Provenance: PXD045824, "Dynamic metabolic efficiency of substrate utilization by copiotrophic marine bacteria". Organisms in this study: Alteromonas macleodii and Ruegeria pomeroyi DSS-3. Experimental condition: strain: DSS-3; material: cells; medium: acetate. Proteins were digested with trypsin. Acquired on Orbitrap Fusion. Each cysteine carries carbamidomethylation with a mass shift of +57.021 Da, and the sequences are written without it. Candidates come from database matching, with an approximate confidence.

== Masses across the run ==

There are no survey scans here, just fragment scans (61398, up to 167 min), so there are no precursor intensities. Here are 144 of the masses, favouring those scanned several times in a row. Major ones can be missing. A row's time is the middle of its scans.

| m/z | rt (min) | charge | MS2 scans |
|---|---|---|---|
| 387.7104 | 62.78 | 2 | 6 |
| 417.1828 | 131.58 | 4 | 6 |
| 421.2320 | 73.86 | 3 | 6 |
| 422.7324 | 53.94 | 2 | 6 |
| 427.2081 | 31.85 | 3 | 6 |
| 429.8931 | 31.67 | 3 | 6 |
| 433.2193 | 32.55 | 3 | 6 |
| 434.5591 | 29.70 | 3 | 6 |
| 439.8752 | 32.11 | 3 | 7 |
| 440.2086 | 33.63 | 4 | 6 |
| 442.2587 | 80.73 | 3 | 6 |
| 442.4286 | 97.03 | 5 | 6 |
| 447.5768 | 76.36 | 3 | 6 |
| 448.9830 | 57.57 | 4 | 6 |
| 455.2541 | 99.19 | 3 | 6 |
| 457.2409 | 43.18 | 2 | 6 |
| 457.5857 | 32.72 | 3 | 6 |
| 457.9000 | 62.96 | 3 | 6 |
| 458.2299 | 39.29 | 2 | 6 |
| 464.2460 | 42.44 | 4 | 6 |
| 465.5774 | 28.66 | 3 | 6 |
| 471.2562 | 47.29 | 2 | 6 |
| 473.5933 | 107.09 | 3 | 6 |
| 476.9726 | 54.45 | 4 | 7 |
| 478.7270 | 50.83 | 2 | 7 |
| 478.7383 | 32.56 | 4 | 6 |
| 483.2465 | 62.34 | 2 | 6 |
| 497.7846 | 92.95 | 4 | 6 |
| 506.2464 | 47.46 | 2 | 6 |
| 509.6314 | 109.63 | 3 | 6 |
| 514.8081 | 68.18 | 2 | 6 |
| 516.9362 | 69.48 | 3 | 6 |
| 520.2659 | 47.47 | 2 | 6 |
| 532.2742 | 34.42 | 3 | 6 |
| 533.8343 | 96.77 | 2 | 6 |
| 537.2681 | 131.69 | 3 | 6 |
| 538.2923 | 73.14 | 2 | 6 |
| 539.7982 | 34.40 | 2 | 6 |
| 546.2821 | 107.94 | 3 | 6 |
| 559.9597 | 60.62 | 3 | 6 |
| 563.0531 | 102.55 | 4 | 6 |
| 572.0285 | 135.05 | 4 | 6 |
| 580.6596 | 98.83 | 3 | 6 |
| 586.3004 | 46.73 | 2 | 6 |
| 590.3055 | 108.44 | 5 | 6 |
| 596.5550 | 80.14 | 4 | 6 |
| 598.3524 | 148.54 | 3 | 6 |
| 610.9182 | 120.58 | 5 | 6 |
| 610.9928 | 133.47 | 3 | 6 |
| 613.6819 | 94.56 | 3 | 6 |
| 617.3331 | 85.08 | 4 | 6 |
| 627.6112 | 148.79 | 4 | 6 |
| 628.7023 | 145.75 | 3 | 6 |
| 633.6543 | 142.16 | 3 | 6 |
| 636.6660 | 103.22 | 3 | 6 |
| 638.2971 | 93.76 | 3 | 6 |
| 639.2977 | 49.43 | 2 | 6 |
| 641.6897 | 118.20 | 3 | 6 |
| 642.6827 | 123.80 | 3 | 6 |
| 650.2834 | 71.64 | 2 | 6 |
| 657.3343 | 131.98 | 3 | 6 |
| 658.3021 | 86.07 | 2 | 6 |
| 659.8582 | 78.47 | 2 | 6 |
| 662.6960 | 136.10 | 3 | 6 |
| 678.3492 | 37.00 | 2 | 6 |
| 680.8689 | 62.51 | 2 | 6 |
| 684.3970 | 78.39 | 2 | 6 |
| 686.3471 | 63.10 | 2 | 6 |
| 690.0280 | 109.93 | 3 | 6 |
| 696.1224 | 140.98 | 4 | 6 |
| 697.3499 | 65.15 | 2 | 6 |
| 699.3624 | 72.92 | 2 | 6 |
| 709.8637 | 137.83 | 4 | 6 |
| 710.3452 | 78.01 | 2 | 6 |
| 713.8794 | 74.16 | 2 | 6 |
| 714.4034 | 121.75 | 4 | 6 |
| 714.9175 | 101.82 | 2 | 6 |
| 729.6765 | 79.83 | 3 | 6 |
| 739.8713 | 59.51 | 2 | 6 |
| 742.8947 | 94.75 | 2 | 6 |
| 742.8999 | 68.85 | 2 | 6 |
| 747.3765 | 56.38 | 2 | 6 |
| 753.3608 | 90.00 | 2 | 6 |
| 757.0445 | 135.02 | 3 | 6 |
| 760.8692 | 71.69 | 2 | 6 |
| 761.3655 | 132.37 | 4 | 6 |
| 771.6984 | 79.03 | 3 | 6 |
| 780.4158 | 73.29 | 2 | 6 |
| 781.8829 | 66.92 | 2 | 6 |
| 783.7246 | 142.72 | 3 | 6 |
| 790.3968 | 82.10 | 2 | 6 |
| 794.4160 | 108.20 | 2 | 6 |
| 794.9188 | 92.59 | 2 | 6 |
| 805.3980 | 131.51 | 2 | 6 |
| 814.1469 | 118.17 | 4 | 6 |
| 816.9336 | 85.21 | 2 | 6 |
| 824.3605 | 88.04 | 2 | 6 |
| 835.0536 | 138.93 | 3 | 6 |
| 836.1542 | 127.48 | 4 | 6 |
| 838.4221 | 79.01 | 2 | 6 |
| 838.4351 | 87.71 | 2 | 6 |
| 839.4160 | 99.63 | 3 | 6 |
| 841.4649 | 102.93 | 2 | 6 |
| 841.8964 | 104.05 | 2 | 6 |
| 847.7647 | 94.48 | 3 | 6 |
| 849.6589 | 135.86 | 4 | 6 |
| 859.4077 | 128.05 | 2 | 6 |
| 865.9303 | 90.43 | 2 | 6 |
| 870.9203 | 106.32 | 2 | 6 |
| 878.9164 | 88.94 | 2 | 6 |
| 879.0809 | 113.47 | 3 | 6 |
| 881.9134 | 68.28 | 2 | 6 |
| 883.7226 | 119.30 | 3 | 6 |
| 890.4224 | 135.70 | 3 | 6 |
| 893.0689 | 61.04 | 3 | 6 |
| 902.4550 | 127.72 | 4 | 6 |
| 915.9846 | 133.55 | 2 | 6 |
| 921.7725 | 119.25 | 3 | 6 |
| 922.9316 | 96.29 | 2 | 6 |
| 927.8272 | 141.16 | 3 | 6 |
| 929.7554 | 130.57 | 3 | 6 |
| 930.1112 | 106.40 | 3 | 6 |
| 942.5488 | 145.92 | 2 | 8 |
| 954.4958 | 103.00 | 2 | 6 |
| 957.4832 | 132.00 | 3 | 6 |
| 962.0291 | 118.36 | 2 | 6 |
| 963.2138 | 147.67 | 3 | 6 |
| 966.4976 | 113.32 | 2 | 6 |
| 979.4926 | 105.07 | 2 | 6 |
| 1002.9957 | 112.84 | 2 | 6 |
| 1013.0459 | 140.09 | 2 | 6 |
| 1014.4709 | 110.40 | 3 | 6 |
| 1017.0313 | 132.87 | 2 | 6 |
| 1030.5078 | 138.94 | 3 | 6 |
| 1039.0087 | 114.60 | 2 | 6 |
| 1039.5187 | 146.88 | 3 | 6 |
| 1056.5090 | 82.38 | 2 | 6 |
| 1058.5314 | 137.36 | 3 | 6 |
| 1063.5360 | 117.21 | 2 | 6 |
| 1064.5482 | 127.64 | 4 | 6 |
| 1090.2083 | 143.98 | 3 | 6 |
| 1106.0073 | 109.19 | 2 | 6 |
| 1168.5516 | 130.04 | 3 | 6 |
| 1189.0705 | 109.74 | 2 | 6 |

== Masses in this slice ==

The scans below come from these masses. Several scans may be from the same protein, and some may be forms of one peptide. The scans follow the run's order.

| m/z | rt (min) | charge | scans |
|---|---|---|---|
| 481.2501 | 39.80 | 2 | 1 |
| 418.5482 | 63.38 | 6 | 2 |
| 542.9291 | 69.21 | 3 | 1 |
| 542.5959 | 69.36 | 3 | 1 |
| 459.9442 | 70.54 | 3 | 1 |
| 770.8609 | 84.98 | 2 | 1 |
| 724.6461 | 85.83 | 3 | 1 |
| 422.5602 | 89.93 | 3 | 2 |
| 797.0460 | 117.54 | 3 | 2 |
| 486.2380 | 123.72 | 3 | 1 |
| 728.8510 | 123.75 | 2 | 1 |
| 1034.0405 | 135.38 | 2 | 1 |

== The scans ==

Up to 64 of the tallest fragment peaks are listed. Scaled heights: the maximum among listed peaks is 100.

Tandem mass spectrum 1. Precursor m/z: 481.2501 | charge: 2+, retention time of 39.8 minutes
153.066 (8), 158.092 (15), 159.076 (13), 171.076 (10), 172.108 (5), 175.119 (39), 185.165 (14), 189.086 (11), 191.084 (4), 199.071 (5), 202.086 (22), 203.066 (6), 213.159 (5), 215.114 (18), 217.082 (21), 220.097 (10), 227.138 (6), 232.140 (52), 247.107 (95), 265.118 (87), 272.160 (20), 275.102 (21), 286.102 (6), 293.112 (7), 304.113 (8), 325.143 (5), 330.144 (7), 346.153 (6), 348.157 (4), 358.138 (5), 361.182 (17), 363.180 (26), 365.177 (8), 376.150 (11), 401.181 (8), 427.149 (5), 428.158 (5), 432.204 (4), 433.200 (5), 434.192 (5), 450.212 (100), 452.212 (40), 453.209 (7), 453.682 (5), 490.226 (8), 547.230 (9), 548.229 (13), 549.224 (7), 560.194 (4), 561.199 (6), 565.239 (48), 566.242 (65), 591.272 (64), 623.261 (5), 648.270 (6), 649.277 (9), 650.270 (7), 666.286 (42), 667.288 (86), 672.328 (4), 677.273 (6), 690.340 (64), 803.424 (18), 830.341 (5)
Peptide: SAIVTEGER, 99%
Protein: 7-cyano-7-deazaguanine synthase (queC, Q5LM13)
Fragment ions:
y5	591.272
y6	690.340
y1	175.119
b3	272.160
y7	803.424
y3	361.182
y1-NH3	158.092
b2	159.076
y4	490.226
y6-H2O	672.328
Looks chimeric with: EYTDSMGR/2 at m/z 479.70, with y2 232.140, b2 293.112, y3 363.180, y4 450.212, y5 565.239, y6 666.286

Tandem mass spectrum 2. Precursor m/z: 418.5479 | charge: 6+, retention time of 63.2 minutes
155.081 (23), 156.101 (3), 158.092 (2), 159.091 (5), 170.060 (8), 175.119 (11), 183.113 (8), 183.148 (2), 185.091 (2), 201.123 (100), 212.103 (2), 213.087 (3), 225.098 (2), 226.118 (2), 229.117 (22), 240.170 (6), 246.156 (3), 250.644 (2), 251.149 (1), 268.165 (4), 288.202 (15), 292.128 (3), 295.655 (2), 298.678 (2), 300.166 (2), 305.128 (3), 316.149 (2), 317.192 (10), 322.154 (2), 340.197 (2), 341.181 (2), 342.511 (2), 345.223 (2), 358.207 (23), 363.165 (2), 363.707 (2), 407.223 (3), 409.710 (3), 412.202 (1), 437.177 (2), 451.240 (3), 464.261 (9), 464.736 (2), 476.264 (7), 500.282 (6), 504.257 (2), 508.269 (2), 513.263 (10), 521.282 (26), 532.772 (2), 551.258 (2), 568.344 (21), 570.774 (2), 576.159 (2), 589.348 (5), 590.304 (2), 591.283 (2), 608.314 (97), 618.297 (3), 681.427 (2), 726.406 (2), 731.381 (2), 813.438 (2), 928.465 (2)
Peptide: not identified

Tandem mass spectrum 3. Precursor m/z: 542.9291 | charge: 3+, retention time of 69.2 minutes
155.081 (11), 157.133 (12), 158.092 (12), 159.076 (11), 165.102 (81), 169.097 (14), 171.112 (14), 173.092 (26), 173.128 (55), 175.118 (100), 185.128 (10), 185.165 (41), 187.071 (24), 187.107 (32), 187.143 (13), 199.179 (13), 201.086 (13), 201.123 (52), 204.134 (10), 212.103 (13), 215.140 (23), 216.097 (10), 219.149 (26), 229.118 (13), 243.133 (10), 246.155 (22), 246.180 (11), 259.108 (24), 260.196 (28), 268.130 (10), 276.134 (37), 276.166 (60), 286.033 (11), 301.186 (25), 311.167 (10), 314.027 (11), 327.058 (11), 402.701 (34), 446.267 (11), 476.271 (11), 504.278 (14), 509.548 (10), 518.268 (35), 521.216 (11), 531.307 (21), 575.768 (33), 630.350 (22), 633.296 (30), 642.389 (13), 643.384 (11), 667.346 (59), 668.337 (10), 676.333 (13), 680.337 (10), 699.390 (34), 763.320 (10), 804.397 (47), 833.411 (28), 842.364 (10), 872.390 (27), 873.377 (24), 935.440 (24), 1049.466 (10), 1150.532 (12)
Peptide: FQTVTNMHYVETR via the M+1 peak, 99%
Protein: Aromatic 1,2-dioxygenase, beta subunit (SPO1450, Q5LTG4)
Fragment ions:
y1	175.118
y2	276.166
y5	667.346
y6	804.397
b2	276.134
y6(2+)	402.701
y9(2+)	575.768
b2-NH3	259.108
y7	935.440
y4	504.278
y9	1150.532
y1-NH3	158.092

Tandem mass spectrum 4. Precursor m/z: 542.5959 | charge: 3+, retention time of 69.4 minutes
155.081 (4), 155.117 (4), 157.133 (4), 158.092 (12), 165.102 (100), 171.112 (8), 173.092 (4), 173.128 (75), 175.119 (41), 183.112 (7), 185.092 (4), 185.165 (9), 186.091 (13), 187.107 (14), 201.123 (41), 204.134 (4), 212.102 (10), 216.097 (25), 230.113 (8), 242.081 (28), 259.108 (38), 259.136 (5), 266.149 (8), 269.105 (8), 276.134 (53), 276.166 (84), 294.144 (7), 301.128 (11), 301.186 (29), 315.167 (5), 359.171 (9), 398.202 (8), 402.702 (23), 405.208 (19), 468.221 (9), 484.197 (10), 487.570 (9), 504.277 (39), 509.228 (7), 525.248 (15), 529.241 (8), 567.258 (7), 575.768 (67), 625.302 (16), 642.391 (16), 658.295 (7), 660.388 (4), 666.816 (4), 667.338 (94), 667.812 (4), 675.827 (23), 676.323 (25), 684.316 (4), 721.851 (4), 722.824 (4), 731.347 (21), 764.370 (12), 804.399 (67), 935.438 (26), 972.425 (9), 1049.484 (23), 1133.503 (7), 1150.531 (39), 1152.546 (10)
Peptide: FQTVTNMHYVETR, 99%
Protein: Aromatic 1,2-dioxygenase, beta subunit (SPO1450, Q5LTG4)
Fragment ions:
y5	667.338
y2	276.166
internal TV-CO	173.128
y9(2+)	575.768
y6	804.399
b2	276.134
y1	175.119
internal TV	201.123
y4	504.277
y9	1150.531
b2-NH3	259.108
y7	935.438
y11(2+) M+1	676.323
internal TN	216.097
y11(2+)	675.827
y8	1049.484
y6(2+)	402.702
y12-NH3(2+)	731.347
y3	405.208
y10(2+)	625.302
y8(2+)	525.248
y1-NH3	158.092
internal HY	301.128
internal TNMH	484.197
internal QT-H2O	212.102
b3-H2O	359.171
y7(2+)	468.221
internal QT	230.113
internal HYVE	529.241
internal MH	269.105
y9-NH3(2+)	567.258
y9-NH3	1133.503
internal TV-H2O	183.112
y2-NH3	259.136
internal VTN	315.167

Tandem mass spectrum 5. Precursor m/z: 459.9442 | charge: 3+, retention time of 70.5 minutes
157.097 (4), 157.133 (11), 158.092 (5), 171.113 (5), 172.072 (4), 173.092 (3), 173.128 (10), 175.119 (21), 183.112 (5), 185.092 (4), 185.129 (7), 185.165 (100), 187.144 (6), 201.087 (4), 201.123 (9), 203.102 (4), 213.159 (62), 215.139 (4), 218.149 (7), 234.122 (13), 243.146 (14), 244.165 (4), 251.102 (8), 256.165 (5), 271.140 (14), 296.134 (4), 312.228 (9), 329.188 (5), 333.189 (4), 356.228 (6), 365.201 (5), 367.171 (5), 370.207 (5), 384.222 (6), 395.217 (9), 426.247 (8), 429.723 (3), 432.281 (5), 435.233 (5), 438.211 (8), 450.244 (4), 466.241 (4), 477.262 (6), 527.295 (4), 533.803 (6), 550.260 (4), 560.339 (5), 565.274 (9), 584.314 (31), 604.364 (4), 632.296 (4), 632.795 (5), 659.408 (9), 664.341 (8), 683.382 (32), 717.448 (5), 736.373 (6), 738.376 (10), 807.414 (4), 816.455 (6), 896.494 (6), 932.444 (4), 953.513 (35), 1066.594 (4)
Peptide: VLVIGGGVVGTHAAK, 99%
Protein: Alanine dehydrogenase (ald, Q5LX18)
Fragment ions:
a2	185.165
b2	213.159
y11	953.513
y7	683.382
y6	584.314
internal GGGV	271.140
b3	312.228
y2-NH3	201.123
y4	426.247
y2	218.149
y10	896.494
y12(2+)	533.803
y11(2+)	477.262
internal GTHA	367.171
internal GVV	256.165
internal IG	171.113
internal GTH	296.134
internal GGG	172.072
internal GV	157.097
y12	1066.594
y5	527.295
y7-H2O(2+)	333.189

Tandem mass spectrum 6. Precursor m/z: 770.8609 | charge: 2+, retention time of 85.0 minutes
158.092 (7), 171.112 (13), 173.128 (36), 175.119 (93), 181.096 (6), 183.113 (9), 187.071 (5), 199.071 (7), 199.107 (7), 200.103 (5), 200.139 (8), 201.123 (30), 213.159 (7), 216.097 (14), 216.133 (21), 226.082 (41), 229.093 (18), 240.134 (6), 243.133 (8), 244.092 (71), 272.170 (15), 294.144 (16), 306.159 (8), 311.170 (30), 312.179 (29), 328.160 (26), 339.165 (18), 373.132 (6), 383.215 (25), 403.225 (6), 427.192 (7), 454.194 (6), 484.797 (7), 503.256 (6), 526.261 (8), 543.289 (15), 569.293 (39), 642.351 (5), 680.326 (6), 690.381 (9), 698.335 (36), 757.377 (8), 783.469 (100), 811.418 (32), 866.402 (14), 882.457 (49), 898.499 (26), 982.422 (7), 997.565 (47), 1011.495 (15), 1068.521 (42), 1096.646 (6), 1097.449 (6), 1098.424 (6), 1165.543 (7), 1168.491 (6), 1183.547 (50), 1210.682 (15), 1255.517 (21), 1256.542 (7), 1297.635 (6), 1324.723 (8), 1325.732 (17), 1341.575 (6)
Peptide: no reliable match
Seems to contain ions of: ENIDGEALEWAHR/2 at m/z 770.36, with y1 175.119, b2 244.092, y2 312.179, y3 383.215, y4 569.293, y5 698.335, y6 811.418, y7 882.457, y8 1011.495, y9 1068.521, y10 1183.547

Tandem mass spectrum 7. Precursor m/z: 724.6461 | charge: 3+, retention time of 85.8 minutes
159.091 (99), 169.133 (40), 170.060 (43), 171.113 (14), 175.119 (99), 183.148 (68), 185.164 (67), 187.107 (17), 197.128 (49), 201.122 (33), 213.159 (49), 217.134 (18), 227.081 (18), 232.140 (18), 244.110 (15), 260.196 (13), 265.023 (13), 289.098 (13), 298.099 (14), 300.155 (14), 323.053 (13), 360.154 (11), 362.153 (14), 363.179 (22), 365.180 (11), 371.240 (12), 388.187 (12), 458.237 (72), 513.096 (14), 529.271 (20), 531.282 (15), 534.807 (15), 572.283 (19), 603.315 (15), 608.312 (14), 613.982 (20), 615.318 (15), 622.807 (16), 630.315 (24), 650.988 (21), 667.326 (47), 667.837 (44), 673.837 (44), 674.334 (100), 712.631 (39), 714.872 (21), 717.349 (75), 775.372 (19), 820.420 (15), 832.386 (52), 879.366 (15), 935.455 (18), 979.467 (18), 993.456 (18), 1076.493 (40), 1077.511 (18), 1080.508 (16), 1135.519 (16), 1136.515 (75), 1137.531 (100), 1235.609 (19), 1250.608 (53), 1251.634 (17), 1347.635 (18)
Peptide: WGYGYAHCTPFDSTAPARD, 90%
Protein: Phospholipase A2 (SPO0302, Q5LX96)
Fragment ions:
imm W	159.091
y7	717.349
y4	458.237
y8	832.386
y10	1076.493
y6	630.315
y5	529.271
y9	979.467
b2	244.110
internal PFD	360.154

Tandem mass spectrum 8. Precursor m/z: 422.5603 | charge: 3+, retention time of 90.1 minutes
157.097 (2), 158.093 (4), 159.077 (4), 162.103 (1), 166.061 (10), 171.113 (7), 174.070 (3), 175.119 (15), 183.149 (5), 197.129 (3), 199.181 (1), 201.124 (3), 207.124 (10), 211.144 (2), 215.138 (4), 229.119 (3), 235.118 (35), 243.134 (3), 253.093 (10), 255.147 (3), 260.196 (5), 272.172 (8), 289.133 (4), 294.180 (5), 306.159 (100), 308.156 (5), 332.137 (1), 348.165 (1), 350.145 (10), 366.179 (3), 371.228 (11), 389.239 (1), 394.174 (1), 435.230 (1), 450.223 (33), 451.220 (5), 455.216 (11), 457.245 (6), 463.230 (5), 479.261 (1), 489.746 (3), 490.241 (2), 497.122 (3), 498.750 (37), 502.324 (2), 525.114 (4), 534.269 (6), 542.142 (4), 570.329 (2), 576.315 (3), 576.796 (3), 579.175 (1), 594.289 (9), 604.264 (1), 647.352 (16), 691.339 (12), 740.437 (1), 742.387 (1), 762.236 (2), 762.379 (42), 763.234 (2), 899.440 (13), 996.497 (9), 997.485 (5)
Peptide: LGVPHDLIDMR, 99%
Protein: 7-cyano-7-deazaguanine synthase (queC, Q5LM13)
Fragment ions:
y2	306.159
y6	762.379
y8(2+)	498.750
internal PH	235.118
y7(2+)	450.223
y5	647.352
y1	175.119
y7	899.440
internal PHDLID	691.339
internal PHD	350.145
internal HD	253.093
internal PH-CO	207.124
y8	996.497
b2	171.113
y4	534.269
internal PHDL	463.230
y2-NH3	289.133
y1-NH3	158.093
internal DL	229.119
internal DL-CO	201.124
y8-H2O(2+)	489.746
internal VP	197.129
internal PHDLI	576.315
internal HDL	366.179
y10(2+)	576.796
internal GV	157.097
y8-NH3(2+)	490.241
internal HDLI	479.261

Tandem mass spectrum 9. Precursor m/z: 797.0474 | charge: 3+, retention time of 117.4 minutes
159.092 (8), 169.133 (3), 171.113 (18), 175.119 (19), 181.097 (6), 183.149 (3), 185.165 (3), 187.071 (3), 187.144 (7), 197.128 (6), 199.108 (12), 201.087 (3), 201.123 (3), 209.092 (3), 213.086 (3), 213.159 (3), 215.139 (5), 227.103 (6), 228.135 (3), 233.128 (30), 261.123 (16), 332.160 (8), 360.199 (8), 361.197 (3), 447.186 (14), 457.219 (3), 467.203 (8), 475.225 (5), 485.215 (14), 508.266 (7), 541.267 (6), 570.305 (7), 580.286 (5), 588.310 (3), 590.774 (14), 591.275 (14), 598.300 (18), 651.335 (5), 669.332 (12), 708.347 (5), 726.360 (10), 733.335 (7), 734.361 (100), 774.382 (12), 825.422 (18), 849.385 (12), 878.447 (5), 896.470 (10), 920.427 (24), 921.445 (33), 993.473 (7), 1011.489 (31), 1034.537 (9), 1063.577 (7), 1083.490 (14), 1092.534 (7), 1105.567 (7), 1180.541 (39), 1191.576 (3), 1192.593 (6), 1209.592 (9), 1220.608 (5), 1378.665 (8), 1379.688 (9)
Peptide: EAFHLAGVADPTPYADPEFWR, 99%
Protein: 7-cyano-7-deazaguanine synthase (queC, Q5LM13)
Fragment ions:
y5	734.361
y9	1180.541
b10	1011.489
internal PY-CO	233.128
y7	920.427
y1	175.119
b8	825.422
internal VA	171.113
b5	598.300
internal PY	261.123
y9(2+) M+1	591.275
y9(2+)	590.774
b4	485.215
internal PYAD	447.186
y8	1083.490
b6	669.332
y6	849.385
internal PT	199.108
b7	726.360
b9	896.470
b12	1209.592
internal PYA	332.160
imm W	159.092
b4-H2O	467.203
a5	570.305
y3	508.266
b10-H2O	993.473
internal PT-H2O	181.097
internal PE	227.103
b7-H2O	708.347
b9-H2O	878.447
b5-H2O	580.286
internal AD	187.071
b2	201.087
b12-H2O	1191.576
a4	457.219
internal DP	213.086
y2	361.197
internal PE-H2O	209.092
internal AGV	228.135
Looks chimeric with: LTGSEAIFWLDANR/2 at m/z 796.91, with b2 215.139, y3 360.199, y4 475.225, y5 588.310, y8 1034.537

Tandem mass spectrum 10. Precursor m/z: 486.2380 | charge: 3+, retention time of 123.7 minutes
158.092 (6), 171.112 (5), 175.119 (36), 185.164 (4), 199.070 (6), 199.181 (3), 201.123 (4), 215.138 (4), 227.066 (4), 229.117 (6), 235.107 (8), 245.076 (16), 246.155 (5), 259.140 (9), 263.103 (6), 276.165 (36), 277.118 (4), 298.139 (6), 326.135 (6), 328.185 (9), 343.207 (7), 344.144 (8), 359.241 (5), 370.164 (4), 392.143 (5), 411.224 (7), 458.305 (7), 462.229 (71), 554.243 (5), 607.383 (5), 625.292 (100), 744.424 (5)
Peptide: EDVIDFIYGETR, 99%
Protein: Aromatic 1,2-dioxygenase, beta subunit (SPO1450, Q5LTG4)
Fragment ions:
y5	625.292
y4	462.229
y2	276.165
y1	175.119
b2	245.076
internal DVI	328.185
y2-NH3	259.140
internal DF-CO	235.107
b3	344.144
y1-NH3	158.092
internal DF	263.103
b3-H2O	326.135
internal ID	229.117
b5-H2O	554.243
internal ID-CO	201.123
b2-H2O	227.066

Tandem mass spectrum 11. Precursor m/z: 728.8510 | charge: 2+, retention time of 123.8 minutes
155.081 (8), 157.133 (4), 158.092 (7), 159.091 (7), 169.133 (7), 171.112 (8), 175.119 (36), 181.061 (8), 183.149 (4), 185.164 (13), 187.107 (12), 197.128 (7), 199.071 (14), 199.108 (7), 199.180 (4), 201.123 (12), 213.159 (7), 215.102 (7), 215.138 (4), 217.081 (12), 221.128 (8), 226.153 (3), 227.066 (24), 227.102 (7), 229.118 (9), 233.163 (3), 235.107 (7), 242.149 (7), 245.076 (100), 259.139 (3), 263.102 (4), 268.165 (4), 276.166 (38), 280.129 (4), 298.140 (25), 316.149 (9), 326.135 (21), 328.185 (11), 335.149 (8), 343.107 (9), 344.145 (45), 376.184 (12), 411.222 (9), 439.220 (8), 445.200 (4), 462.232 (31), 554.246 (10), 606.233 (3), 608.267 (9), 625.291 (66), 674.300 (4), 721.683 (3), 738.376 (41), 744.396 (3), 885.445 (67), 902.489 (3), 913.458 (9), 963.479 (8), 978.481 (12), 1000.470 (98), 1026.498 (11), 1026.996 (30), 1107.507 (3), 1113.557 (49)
The same neutral mass as scan 10, in a different charge state and at about the same time. Recurring here: that scan's b2, b3, y1, y2, y4 and y5.
Peptide: EDVIDFIYGETR, 99%
Protein: Aromatic 1,2-dioxygenase, beta subunit (SPO1450, Q5LTG4)
Fragment ions:
b2	245.076
y8	1000.470
y7	885.445
y5	625.291
y9	1113.557
b3	344.145
y6	738.376
y2	276.166
y1	175.119
y4	462.232
b2-H2O	227.066
b3-H2O	326.135
internal VI-CO	185.164
a2	217.081
internal IDF	376.184
internal DV-CO	187.107
internal ID-CO	201.123
internal DVI	328.185
b5-H2O	554.246
internal ID	229.118
y5-NH3	608.267
a3	316.149
b4-H2O	439.220
y1-NH3	158.092
internal VI	213.159
internal DV	215.102
internal DF-CO	235.107
internal DF	263.102
y4-NH3	445.200
y2-NH3	259.139

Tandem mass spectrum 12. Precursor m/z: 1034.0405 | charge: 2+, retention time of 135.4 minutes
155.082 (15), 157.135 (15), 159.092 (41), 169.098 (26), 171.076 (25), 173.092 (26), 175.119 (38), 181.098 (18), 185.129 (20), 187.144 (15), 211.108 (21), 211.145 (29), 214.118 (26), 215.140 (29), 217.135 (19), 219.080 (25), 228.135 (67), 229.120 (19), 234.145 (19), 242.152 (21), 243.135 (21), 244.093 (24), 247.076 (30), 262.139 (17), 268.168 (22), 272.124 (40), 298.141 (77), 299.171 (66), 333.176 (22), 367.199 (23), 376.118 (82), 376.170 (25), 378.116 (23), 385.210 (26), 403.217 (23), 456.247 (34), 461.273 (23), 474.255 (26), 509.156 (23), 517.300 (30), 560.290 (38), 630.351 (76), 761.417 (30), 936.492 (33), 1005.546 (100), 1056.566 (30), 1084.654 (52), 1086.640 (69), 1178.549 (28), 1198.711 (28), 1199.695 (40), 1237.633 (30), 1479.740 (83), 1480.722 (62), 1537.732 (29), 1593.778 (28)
Peptide: TSTIALGNATMPFMLALADK via the M+1 peak, 85%
Protein: Alanine dehydrogenase (ald, Q5LX18)
Fragment ions:
y9	1005.546
y14	1479.740
b3-H2O	272.124
y10-NH3(2+)	560.290
b5-H2O	456.247
y5	517.300
y11	1237.633
y7	761.417
b5	474.255
b4-H2O	385.210
internal MPF	376.170
b2-H2O	171.076
b4	403.217
y3	333.176
internal ALG	242.152
y2	262.139

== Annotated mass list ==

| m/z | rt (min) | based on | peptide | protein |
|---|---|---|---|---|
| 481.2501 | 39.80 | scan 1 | SAIVTEGER | queC |
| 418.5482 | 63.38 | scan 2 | unlabelled | - |
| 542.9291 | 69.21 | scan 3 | FQTVTNMHYVETR via the M+1 peak | Aromatic 1,2-dioxygenase, beta subunit (Q5LTG4) |
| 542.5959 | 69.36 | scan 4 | FQTVTNMHYVETR | Aromatic 1,2-dioxygenase, beta subunit (Q5LTG4) |
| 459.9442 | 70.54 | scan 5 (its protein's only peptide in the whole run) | VLVIGGGVVGTHAAK | ald (rests on one peptide) |
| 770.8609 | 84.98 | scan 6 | unlabelled | - |
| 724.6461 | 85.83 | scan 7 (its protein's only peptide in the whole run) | WGYGYAHCTPFDSTAPARD | Phospholipase A2 (Q5LX96) (rests on one peptide) |
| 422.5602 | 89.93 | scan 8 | LGVPHDLIDMR | queC |
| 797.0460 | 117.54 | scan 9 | EAFHLAGVADPTPYADPEFWR | queC |
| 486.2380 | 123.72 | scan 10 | EDVIDFIYGETR | Aromatic 1,2-dioxygenase, beta subunit (Q5LTG4) |
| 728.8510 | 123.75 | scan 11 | EDVIDFIYGETR | Aromatic 1,2-dioxygenase, beta subunit (Q5LTG4) |
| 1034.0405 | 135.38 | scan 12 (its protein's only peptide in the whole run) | TSTIALGNATMPFMLALADK via the M+1 peak | ald (rests on one peptide) |

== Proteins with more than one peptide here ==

- Scans 1, 8 and 9: 3 peptides of 7-cyano-7-deazaguanine synthase (queC, Q5LM13). These scans cover residues 52-62, 166-174 and 204-224 of its 230 residues.
- Scans 3, 4, 10 and 11: 2 peptides of Aromatic 1,2-dioxygenase, beta subunit (SPO1450, Q5LTG4). These scans cover residues 5-16 and 101-113 of its 158 residues.
- Scans 5 and 12: 2 peptides of Alanine dehydrogenase (ald, Q5LX18). These scans cover residues 171-185 and 308-327 of its 371 residues.